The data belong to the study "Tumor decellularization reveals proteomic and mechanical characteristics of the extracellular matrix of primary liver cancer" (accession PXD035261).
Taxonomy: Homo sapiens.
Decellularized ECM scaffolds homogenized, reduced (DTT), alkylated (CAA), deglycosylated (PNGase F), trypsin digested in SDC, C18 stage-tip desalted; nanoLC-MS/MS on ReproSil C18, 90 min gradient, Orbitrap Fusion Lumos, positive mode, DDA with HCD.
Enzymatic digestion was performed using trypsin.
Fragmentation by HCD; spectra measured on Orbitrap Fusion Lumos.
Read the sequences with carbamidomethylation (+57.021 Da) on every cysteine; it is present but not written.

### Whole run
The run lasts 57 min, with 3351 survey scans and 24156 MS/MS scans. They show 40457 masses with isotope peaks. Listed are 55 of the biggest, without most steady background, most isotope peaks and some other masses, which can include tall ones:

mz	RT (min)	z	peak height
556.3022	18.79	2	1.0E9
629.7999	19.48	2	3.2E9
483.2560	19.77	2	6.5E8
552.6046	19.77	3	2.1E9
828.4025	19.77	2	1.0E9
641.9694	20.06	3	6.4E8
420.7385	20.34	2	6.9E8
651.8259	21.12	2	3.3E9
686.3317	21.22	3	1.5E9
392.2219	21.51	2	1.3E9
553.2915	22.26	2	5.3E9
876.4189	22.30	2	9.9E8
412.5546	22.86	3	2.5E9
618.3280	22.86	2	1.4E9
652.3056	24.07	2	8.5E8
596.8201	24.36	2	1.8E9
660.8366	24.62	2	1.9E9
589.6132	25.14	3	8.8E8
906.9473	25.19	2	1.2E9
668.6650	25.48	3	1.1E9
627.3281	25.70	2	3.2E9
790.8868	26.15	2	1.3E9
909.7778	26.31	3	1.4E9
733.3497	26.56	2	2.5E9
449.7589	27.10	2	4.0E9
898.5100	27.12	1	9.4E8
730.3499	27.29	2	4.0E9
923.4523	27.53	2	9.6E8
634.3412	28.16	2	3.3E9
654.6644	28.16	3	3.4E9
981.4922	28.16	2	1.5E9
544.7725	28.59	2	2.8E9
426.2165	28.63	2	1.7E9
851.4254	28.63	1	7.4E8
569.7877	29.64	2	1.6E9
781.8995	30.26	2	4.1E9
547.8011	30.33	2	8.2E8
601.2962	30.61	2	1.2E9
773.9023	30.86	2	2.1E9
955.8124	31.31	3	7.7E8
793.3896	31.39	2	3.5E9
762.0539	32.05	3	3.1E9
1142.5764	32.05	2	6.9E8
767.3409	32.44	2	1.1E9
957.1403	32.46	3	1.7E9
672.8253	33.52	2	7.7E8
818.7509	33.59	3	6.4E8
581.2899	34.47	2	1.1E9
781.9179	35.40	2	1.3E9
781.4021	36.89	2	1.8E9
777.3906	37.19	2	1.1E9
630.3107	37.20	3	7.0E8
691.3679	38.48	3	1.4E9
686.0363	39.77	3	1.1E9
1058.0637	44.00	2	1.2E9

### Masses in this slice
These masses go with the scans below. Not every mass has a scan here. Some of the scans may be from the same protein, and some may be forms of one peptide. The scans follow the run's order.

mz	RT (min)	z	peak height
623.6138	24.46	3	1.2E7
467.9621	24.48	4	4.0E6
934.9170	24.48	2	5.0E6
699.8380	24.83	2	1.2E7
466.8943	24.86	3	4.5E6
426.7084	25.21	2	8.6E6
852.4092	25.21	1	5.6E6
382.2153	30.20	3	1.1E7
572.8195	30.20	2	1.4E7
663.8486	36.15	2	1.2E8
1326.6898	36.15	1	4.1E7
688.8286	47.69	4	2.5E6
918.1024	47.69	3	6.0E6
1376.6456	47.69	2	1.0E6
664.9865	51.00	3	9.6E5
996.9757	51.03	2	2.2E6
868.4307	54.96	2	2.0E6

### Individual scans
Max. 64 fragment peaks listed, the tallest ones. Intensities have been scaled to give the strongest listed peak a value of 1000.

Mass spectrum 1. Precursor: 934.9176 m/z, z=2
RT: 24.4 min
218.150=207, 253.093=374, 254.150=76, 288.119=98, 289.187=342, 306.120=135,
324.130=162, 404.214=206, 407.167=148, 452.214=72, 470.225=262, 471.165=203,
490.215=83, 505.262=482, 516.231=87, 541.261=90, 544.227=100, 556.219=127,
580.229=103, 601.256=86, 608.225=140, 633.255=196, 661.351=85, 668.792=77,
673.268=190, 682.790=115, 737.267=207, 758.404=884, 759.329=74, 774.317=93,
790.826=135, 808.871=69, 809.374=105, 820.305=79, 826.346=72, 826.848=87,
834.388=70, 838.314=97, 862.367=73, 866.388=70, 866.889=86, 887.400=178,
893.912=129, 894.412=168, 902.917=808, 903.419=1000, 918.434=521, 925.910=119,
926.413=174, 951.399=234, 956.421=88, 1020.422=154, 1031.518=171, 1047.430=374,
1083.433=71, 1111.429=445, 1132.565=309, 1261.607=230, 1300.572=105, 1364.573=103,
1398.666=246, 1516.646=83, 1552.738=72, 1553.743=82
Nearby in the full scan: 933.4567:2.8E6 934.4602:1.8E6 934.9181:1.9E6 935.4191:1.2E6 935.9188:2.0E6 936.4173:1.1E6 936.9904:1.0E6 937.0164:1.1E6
Fragment ions: 218.15 = y(2) +AK; 289.19 = y(3) +A; 404.21 = y(4) +D; 505.26 = y(5) +T; 661.35 = y(7) +GV; 758.40 = y(8) +P; 918.43 = y(9) +C; 1031.52 = y(10) +L; 1132.57 = y(11) +T; 1261.61 = y(12) +E; 1398.67 = y(13) +H; 808.87 = y(15) 2+ +AM(ox); 866.39 = y(16) 2+ +D; 253.09 = b(2) +HD; 324.13 = b(3) +A; 471.17 = b(4) +M(ox); 608.23 = b(5) +H; 737.27 = b(6) +E; 838.31 = b(7) +T; 951.40 = b(8) +L; 1111.43 = b(9) +C; 556.22 = b(9) 2+; 633.26 = b(11) 2+ +PG; 1364.57 = b(12) +V; 682.79 = b(12) 2+; 790.83 = b(14) 2+ +TD; 826.35 = b(15) 2+ +A; 1552.74 = y(15)-CH4SO; 834.39 = y(16)-CH4SO 2+; 306.12 = b(3)-H2O; 407.17 = b(4)-CH4SO; 544.23 = b(5)-CH4SO; 673.27 = b(6)-CH4SO; 774.32 = b(7)-CH4SO; 820.31 = b(7)-H2O; 887.40 = b(8)-CH4SO; 1047.43 = b(9)-CH4SO; 1300.57 = b(12)-CH4SO; 1516.65 = b(14)-CH4SO; 580.23 = a(5); 1083.43 = a(9); 902.92 = precursor-CH4SO 2+; 925.91 = precursor-H2O 2+; 254.15 = internal PGV; 288.12 = internal TDA; 470.23 = internal PGVTD; 541.26 = internal PGVTDA; 809.37 = y(15) 2+ M+1; 826.85 = b(15) 2+ M+1; 866.89 = y(16) 2+ M+1; 903.42 = precursor-CH4SO 2+ M+1; 926.41 = precursor-H2O 2+ M+1; 1553.74 = y(15)-CH4SO M+1
Best match: HDAM(ox)HETLCPGVTDAAK - 99%

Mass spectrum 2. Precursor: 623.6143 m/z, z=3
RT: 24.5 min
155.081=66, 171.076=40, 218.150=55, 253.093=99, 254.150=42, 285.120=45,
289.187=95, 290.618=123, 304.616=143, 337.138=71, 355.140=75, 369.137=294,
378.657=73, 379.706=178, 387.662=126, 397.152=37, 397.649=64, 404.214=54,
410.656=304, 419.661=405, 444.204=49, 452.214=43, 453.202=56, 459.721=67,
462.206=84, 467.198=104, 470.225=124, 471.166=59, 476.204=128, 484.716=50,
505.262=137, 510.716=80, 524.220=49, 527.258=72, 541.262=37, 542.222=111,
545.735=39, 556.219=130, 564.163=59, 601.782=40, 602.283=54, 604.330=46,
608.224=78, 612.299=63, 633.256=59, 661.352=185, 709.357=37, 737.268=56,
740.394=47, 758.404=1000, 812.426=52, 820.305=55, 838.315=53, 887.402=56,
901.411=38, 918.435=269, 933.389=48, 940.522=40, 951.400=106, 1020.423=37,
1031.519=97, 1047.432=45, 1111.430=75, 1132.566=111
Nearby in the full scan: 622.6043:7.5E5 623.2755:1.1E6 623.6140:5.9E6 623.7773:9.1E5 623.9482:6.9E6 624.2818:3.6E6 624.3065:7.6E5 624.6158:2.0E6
The same neutral mass as scan 1, at another charge and at about the same time. Recurring here: scan 1's y(3), y(4), y(5), y(7), y(8), y(9), y(10) and y(11).
Fragment ions: 218.15 = y(2) +AK; 289.19 = y(3) +A; 404.21 = y(4) +D; 505.26 = y(5) +T; 604.33 = y(6) +V; 661.35 = y(7) +G; 758.40 = y(8) +P; 379.71 = y(8) 2+; 918.44 = y(9) +C; 459.72 = y(9) 2+; 1031.52 = y(10) +L; 1132.57 = y(11) +T; 253.09 = b(2) +HD; 471.17 = b(4) +AM(ox); 608.22 = b(5) +H; 304.62 = b(5) 2+; 737.27 = b(6) +E; 369.14 = b(6) 2+; 838.32 = b(7) +T; 419.66 = b(7) 2+; 951.40 = b(8) +L; 476.20 = b(8) 2+; 1111.43 = b(9) +C; 556.22 = b(9) 2+; 633.26 = b(11) 2+ +PG; 740.39 = y(8)-H2O; 901.41 = y(9)-NH3; 820.31 = b(7)-H2O; 410.66 = b(7)-H2O 2+; 887.40 = b(8)-CH4SO; 933.39 = b(8)-H2O; 467.20 = b(8)-H2O 2+; 1047.43 = b(9)-CH4SO; 602.28 = precursor-CH4SO 3+; 155.08 = internal PG; 254.15 = internal PGV; 470.23 = internal PGVTD; 541.26 = internal PGVTDA
Best match: HDAM(ox)HETLCPGVTDAAK - 99%

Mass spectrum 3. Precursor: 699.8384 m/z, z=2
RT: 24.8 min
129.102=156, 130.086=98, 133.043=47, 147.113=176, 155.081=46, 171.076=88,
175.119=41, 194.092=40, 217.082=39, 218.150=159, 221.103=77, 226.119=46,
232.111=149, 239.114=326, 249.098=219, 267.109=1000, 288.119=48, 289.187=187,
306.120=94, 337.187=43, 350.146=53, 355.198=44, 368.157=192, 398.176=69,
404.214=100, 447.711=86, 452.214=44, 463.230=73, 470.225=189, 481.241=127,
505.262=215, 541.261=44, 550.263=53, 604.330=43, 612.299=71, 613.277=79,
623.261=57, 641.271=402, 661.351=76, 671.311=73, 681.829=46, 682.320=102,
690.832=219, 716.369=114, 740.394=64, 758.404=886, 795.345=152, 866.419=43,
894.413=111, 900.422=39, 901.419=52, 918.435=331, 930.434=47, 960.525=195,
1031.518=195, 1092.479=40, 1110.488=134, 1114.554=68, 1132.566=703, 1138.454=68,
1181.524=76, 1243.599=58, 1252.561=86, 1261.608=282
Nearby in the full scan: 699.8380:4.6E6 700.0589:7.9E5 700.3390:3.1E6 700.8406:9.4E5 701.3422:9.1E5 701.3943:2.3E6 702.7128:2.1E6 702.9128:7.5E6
Compared with scan 1, the neutral mass is about 470.16 Da lighter. Shared peaks include that scan's y(4), y(5), y(7), y(8), y(9), y(10), y(11) and y(12). Moved by the same mass, divided by the ion's charge: scan 1's b(6) to 267.11 (b(2) here), b(7) to 368.16 (b(3) here), b(8) to 481.24 (b(4) here), b(9) to 641.27 (b(5) here), b(11) 2+ to 398.18 (b(7) 2+ here).
Fragment ions: 147.11 = y(1) +K; 218.15 = y(2) +A; 289.19 = y(3) +A; 404.21 = y(4) +D; 505.26 = y(5) +T; 604.33 = y(6) +V; 661.35 = y(7) +G; 758.40 = y(8) +P; 918.44 = y(9) +C; 1031.52 = y(10) +L; 1132.57 = y(11) +T; 1261.61 = y(12) +E; 267.11 = b(2) +HE; 368.16 = b(3) +T; 481.24 = b(4) +L; 641.27 = b(5) +C; 795.35 = b(7) +PG; 398.18 = b(7) 2+; 894.41 = b(8) +V; 447.71 = b(8) 2+; 1110.49 = b(10) +TD; 1181.52 = b(11) +A; 1252.56 = b(12) +A; 129.10 = y(1)-H2O; 130.09 = y(1)-NH3; 740.39 = y(8)-H2O; 900.42 = y(9)-H2O; 1114.55 = y(11)-H2O; 1243.60 = y(12)-H2O; 249.10 = b(2)-H2O; 350.15 = b(3)-H2O; 463.23 = b(4)-H2O; 623.26 = b(5)-H2O; 1092.48 = b(10)-H2O; 239.11 = a(2); 613.28 = a(5); 866.42 = a(8); 690.83 = precursor-H2O 2+; 155.08 = internal PG; 217.08 = internal TD; 288.12 = internal TDA; 355.20 = internal PGVT; 470.23 = internal PGVTD; 541.26 = internal PGVTDA; 133.04 = imm. C(cam)
Best match: HETLCPGVTDAAK - 99%

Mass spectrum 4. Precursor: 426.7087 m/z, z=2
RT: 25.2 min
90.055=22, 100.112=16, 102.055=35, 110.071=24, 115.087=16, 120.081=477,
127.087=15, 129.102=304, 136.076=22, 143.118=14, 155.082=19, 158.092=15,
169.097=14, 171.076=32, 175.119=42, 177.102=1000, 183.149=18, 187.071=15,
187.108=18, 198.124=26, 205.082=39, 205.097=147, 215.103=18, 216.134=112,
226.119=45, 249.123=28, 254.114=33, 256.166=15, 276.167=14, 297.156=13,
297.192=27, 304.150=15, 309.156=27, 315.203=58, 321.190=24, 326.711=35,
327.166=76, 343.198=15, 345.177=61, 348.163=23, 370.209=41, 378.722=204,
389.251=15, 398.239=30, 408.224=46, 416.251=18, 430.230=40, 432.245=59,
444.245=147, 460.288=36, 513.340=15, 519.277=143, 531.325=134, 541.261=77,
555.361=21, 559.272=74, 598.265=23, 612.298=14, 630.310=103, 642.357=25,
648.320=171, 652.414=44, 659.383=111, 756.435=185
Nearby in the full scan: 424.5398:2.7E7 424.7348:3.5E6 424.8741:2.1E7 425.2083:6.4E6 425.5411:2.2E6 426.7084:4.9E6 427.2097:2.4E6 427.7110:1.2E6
Fragment ions: 90.06 = y(1) +A; 205.08 = y(2) +D; 304.15 = y(3) +V; 432.25 = y(4) +K; 519.28 = y(5) +S; 648.32 = y(6) +E; 205.10 = b(2) +GF; 187.07 = y(2)-H2O; 630.31 = y(6)-H2O; 177.10 = a(2); 187.11 = internal VD-CO; 198.12 = internal SK-H2O; 215.10 = internal VD; 216.13 = internal SK; 297.19 = internal SKV-H2O; 315.20 = internal SKV; 327.17 = internal ESK-H2O; 343.20 = internal KVD; 345.18 = internal ESK; 430.23 = internal SKVD; 444.25 = internal ESKV; 102.06 = imm. E; 120.08 = imm. F
Best match: GFESKVDA - 99%

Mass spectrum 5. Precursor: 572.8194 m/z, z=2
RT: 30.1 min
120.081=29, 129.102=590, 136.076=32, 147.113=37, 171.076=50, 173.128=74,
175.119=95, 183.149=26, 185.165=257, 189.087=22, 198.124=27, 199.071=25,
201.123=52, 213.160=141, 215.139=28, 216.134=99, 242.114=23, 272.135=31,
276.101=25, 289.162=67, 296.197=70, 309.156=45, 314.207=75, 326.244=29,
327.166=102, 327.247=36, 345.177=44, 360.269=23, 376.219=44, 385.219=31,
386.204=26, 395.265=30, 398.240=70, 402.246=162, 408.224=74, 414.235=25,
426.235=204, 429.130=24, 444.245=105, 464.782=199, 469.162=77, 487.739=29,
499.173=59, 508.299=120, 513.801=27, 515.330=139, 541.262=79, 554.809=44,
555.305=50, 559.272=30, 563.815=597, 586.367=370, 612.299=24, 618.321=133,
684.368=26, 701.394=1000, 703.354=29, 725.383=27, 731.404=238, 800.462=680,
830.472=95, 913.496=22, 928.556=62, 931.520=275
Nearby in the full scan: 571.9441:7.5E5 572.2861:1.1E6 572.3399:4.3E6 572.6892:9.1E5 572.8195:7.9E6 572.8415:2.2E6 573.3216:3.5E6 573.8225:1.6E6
Fragment ions: 175.12 = y(1) +R; 289.16 = y(2) +N; 402.25 = y(3) +L; 515.33 = y(4) +I; 586.37 = y(5) +A; 701.39 = y(6) +D; 800.46 = y(7) +V; 928.56 = y(8) +K; 464.78 = y(8) 2+; 508.30 = y(9) 2+ +S; 345.18 = b(3) +ESK; 444.25 = b(4) +V; 559.27 = b(5) +D; 272.14 = y(2)-NH3; 385.22 = y(3)-NH3; 684.37 = y(6)-NH3; 199.07 = b(2)-H2O; 327.17 = b(3)-H2O; 426.24 = b(4)-H2O; 541.26 = b(5)-H2O; 612.30 = b(6)-H2O; 725.38 = b(7)-H2O; 189.09 = a(2); 563.82 = precursor-H2O 2+; 198.12 = internal SK-H2O; 216.13 = internal SK; 414.24 = internal KVDA
Best match: ESKVDAILNR - 99%

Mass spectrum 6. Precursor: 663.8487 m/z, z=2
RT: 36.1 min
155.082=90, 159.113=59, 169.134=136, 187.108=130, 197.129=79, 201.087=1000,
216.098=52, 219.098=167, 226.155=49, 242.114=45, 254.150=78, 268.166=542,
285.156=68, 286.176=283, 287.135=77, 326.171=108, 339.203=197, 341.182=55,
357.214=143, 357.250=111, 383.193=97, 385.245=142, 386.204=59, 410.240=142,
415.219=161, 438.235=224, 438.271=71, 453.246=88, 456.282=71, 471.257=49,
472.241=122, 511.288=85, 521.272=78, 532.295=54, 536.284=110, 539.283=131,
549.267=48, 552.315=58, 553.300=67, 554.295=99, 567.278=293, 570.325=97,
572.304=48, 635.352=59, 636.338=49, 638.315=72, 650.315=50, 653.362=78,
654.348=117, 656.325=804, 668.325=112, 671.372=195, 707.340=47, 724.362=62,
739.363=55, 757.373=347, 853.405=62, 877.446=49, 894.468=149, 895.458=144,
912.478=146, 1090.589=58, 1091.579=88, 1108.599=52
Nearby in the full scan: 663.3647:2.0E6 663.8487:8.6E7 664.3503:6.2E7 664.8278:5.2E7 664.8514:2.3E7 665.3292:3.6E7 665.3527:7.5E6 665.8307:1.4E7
Fragment ions: 219.10 = y(2) +EA; 415.22 = y(4) +PV; 472.24 = y(5) +G; 656.33 = y(7) +PS; 757.37 = y(8) +T; 187.11 = b(2) +VS; 286.18 = b(3) +V; 385.25 = b(4) +V; 456.28 = b(5) +A; 570.33 = b(6) +N; 671.37 = b(7) +T; 912.48 = b(10) +PSG; 1108.60 = b(12) +PV; 201.09 = y(2)-H2O; 638.32 = y(7)-H2O; 739.36 = y(8)-H2O; 853.41 = y(9)-H2O; 268.17 = b(3)-H2O; 438.27 = b(5)-H2O; 552.32 = b(6)-H2O; 553.30 = b(6)-NH3; 653.36 = b(7)-H2O; 654.35 = b(7)-NH3; 894.47 = b(10)-H2O; 895.46 = b(10)-NH3; 1090.59 = b(12)-H2O; 1091.58 = b(12)-NH3; 159.11 = a(2); 357.25 = a(4); 155.08 = internal GP; 169.13 = internal PV-CO; 197.13 = internal PV; 216.10 = internal NT; 242.11 = internal PSG; 254.15 = internal GPV; 285.16 = internal VAN; 287.14 = internal ANT; 326.17 = internal PVE; 341.18 = internal SGPV; 357.21 = internal SVVA; 383.19 = internal GPVE; 386.20 = internal VANT; 438.24 = internal PSGPV; 567.28 = internal PSGPVE
Best match: VSVVANTPSGPVEA - 99%

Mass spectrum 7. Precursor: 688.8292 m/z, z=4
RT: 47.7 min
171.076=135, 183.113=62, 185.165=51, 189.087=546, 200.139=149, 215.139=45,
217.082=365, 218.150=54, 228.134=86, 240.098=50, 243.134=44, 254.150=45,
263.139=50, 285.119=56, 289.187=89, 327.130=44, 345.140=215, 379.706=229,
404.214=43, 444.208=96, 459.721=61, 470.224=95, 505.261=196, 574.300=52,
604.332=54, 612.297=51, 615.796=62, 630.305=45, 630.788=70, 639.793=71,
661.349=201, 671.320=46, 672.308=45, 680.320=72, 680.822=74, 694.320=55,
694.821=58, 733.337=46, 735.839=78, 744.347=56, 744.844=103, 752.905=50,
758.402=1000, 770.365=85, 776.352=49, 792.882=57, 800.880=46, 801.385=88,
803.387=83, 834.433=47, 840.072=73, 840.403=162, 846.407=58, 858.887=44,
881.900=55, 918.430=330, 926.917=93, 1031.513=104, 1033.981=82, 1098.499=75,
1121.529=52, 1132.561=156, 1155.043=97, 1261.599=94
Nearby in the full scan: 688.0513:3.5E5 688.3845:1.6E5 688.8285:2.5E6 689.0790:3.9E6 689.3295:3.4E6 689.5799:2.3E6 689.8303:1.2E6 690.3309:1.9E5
Against scan 3, the neutral mass is about 1353.63 Da heavier. Shared peaks include that scan's y(5), y(6), y(7), y(8), y(9), y(10), y(11) and y(12).
Fragment ions: 218.15 = y(2) +AK; 289.19 = y(3) +A; 404.21 = y(4) +D; 505.26 = y(5) +T; 604.33 = y(6) +V; 661.35 = y(7) +G; 758.40 = y(8) +P; 379.71 = y(8) 2+; 918.43 = y(9) +C; 459.72 = y(9) 2+; 1031.51 = y(10) +L; 1132.56 = y(11) +T; 1261.60 = y(12) +E; 800.88 = y(15) 2+ +AMH; 926.92 = y(17) 2+ +HD; 1033.98 = y(19) 2+ +TL; 1098.50 = y(20) 2+ +E; 1155.04 = y(21) 2+ +L; 770.37 = y(21) 3+; 803.39 = y(22) 3+ +V; 217.08 = b(2) +SE; 345.14 = b(3) +Q; 444.21 = b(4) +V; 612.30 = b(11) 2+; 200.14 = y(2)-H2O; 327.13 = b(3)-H2O; 189.09 = a(2); 215.14 = internal TL; 228.13 = internal QV; 243.13 = internal LE; 254.15 = internal PGV; 470.22 = internal PGVTD; 801.39 = y(15) 2+ M+1
Best match: SEQVLETLHDAMHETLCPGVTDAAK - 99%

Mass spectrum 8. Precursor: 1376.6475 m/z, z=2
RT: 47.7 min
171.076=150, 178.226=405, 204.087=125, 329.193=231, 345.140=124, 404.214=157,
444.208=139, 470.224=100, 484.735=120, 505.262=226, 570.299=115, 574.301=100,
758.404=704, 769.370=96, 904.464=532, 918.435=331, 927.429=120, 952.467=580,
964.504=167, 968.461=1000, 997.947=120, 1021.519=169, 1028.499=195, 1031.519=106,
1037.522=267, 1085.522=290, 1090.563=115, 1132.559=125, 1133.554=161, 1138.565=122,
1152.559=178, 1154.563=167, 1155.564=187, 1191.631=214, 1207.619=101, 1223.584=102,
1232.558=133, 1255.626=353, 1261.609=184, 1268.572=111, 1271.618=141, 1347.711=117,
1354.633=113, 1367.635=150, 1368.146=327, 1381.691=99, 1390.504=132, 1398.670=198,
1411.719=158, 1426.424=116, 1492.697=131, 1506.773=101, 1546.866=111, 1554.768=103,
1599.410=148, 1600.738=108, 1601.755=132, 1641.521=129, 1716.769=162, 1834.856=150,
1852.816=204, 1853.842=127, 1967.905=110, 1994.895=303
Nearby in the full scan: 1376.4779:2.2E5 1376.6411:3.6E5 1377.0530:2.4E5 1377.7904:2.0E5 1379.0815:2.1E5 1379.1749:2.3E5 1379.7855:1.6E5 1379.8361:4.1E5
The same neutral mass as scan 7, at another charge and at about the same time. Shared peaks include that scan's b(4), y(4), y(5), y(8), y(9), y(10), y(11) and y(12).
Fragment ions: 404.21 = y(4); 505.26 = y(5) +T; 758.40 = y(8) +PGV; 918.44 = y(9) +C; 1031.52 = y(10) +L; 1132.56 = y(11) +T; 1261.61 = y(12) +E; 1398.67 = y(13) +H; 1600.74 = y(15) +AM; 1852.82 = y(17) +HD; 345.14 = b(3) +SEQ; 444.21 = b(4) +V; 1037.52 = b(9); 1152.56 = b(10) +D; 1223.58 = b(11) +A; 1354.63 = b(12) +M; 1834.86 = b(16); 1994.90 = b(17) +C; 997.95 = b(17) 2+; 1232.56 = b(22) 2+; 769.37 = b(7)-H2O; 1367.64 = precursor-H2O 2+; 1368.15 = precursor-NH3 2+; 470.22 = internal PGVTD; 1133.55 = y(11) M+1; 1601.76 = y(15) M+1
Best match: SEQVLETLHDAMHETLCPGVTDAAK - 99%

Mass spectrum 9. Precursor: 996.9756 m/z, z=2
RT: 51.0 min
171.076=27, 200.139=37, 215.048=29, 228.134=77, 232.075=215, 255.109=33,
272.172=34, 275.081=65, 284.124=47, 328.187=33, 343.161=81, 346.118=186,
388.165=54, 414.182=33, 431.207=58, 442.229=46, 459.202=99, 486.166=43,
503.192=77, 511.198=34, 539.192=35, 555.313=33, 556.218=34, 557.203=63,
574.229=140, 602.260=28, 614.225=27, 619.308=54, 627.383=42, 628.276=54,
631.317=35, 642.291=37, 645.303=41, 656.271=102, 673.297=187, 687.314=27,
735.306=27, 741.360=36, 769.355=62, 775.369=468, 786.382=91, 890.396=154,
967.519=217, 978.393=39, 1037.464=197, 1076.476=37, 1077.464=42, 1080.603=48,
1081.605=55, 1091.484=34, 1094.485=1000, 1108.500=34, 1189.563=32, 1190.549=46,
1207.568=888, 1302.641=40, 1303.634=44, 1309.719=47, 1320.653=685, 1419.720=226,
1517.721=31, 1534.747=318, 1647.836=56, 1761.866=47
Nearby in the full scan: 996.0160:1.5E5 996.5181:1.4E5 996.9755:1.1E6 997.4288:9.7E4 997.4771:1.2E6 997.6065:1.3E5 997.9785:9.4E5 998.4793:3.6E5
Fragment ions: 631.32 = y(5); 775.37 = y(7) +GS; 890.40 = y(8) +D; 1037.46 = y(9) +F; 1094.49 = y(10) +G; 1207.57 = y(11) +L; 1320.65 = y(12) +I; 1419.72 = y(13) +V; 1534.75 = y(14) +D; 1647.84 = y(15) +L; 1761.87 = y(16) +N; 232.08 = b(2) +AC; 346.12 = b(3) +N; 459.20 = b(4) +L; 574.23 = b(5) +D; 673.30 = b(6) +V; 786.38 = b(7) +I; 343.16 = y(3)-NH3; 1076.48 = y(10)-H2O; 1077.46 = y(10)-NH3; 1189.56 = y(11)-H2O; 1190.55 = y(11)-NH3; 1302.64 = y(12)-H2O; 1303.63 = y(12)-NH3; 1517.72 = y(14)-NH3; 556.22 = b(5)-H2O; 557.20 = b(5)-NH3; 656.27 = b(6)-NH3; 769.36 = b(7)-NH3; 431.21 = a(4); 645.30 = a(6); 200.14 = internal NL-CO; 228.13 = internal NL; 275.08 = internal CN; 328.19 = internal LDV; 388.17 = internal CNL; 442.23 = internal NLDV; 503.19 = internal CNLD
Best match: ACNLDVILGFDGSRDQNV - 99%

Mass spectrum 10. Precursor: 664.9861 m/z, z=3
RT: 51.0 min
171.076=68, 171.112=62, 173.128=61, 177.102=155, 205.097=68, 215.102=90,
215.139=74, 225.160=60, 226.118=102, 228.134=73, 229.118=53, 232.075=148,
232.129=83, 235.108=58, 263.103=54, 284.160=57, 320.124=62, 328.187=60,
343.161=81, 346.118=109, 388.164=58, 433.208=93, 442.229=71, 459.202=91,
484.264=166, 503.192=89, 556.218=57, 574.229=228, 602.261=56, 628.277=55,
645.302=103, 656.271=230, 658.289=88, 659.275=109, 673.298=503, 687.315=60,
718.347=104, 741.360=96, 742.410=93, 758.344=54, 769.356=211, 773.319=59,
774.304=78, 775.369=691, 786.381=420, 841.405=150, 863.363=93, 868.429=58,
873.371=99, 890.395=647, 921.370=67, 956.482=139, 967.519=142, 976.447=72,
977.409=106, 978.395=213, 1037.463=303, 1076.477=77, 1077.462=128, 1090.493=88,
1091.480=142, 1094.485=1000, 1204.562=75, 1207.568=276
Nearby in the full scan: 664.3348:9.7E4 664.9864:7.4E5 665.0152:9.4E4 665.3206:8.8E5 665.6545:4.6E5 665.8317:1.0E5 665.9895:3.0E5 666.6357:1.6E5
Same neutral mass as scan 9, at another charge and at about the same time. Shared peaks include scan 9's b(5), b(6), b(7), y(7), y(8), y(9), y(10) and y(11).
Fragment ions: 232.13 = y(2) +NV; 718.35 = y(6); 775.37 = y(7) +G; 890.40 = y(8) +D; 1037.46 = y(9) +F; 1094.49 = y(10) +G; 1207.57 = y(11) +L; 232.08 = b(2) +AC; 346.12 = b(3) +N; 459.20 = b(4) +L; 574.23 = b(5) +D; 673.30 = b(6) +V; 786.38 = b(7) +I; 956.48 = b(9) +LG; 215.10 = y(2)-NH3; 343.16 = y(3)-NH3; 758.34 = y(7)-NH3; 873.37 = y(8)-NH3; 1076.48 = y(10)-H2O; 1077.46 = y(10)-NH3; 556.22 = b(5)-H2O; 656.27 = b(6)-NH3; 769.36 = b(7)-NH3; 645.30 = a(6); 171.11 = internal LG; 177.10 = internal GF-CO; 205.10 = internal GF; 228.13 = internal NL; 229.12 = internal LD; 235.11 = internal FD-CO; 263.10 = internal FD; 320.12 = internal GFD; 328.19 = internal LDV; 388.16 = internal CNL; 433.21 = internal LGFD; 442.23 = internal NLDV; 503.19 = internal CNLD
Best match: ACNLDVILGFDGSRDQNV - 99%

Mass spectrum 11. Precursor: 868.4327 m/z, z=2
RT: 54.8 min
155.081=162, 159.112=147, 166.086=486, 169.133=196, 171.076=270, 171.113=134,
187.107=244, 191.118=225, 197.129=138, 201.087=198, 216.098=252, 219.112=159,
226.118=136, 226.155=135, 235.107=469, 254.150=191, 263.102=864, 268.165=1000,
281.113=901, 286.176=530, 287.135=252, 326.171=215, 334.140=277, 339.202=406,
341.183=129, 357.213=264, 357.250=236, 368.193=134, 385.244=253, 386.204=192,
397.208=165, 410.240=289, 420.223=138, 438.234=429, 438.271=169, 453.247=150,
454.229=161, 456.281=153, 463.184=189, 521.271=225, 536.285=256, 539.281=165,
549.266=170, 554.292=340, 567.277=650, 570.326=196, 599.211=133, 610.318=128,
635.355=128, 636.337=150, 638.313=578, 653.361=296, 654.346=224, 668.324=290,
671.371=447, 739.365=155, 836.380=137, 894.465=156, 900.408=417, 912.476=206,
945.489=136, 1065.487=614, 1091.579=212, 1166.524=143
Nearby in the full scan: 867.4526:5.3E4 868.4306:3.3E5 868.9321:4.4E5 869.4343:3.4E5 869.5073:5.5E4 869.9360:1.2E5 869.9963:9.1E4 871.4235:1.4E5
Relative to scan 6, this peptide measures about 409.17 Da heavier. Recurring here: that scan's b(2), b(3), b(4), b(5), b(6), b(7) and b(10). Moved by the same mass: scan 6's y(7) to 1065.49 (y(10) here), y(8) to 1166.52 (y(11) here).
Fragment ions: 166.09 = y(1) +F; 281.11 = y(2) +D; 1065.49 = y(10); 1166.52 = y(11) +T; 187.11 = b(2) +VS; 286.18 = b(3) +V; 385.24 = b(4) +V; 456.28 = b(5) +A; 570.33 = b(6) +N; 671.37 = b(7) +T; 912.48 = b(10) +PSG; 263.10 = y(2)-H2O; 268.17 = b(3)-H2O; 438.27 = b(5)-H2O; 653.36 = b(7)-H2O; 654.35 = b(7)-NH3; 894.47 = b(10)-H2O; 1091.58 = b(12)-NH3; 159.11 = a(2); 357.25 = a(4); 155.08 = internal GP; 169.13 = internal PV-CO; 171.11 = internal VA; 191.12 = internal AF-CO; 197.13 = internal PV; 201.09 = internal EA; 216.10 = internal NT; 219.11 = internal AF; 254.15 = internal GPV; 287.14 = internal ANT; 326.17 = internal PVE; 334.14 = internal AFD; 341.18 = internal SGPV; 357.21 = internal SVVA; 386.20 = internal VANT; 397.21 = internal PVEA; 438.23 = internal PSGPV; 463.18 = internal EAFD; 567.28 = internal PSGPVE
Best match: VSVVANTPSGPVEAFDF - 99%

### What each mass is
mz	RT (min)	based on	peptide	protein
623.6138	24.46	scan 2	HDAM(ox)HETLCPGVTDAAK	COL6A3
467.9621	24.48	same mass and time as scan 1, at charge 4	HDAM(ox)HETLCPGVTDAAK	COL6A3
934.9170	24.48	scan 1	HDAM(ox)HETLCPGVTDAAK	COL6A3
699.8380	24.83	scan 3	HETLCPGVTDAAK	COL6A3
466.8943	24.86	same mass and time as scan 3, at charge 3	HETLCPGVTDAAK	COL6A3
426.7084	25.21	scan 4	GFESKVDA	COL6A3
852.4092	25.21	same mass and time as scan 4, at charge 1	GFESKVDA	COL6A3
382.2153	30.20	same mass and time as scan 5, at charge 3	ESKVDAILNR	COL6A3
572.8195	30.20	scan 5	ESKVDAILNR	COL6A3
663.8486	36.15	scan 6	VSVVANTPSGPVEA	COL6A3
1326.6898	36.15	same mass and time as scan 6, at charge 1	VSVVANTPSGPVEA	COL6A3
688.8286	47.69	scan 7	SEQVLETLHDAMHETLCPGVTDAAK	COL6A3
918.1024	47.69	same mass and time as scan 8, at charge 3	SEQVLETLHDAMHETLCPGVTDAAK	COL6A3
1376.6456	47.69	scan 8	SEQVLETLHDAMHETLCPGVTDAAK	COL6A3
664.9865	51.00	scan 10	ACNLDVILGFDGSRDQNV	COL6A3
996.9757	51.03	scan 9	ACNLDVILGFDGSRDQNV	COL6A3
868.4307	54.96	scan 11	VSVVANTPSGPVEAFDF	COL6A3

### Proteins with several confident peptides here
- Scans 1, 2, 3, 4, 5, 6, 7, 8, 9, 10 and 11: 8 peptides of Collagen alpha-3(VI) chain (COL6A3, P12111). These scans cover residues 1809-1851, 1857-1868 and 1887-1903 of its 3177 residues.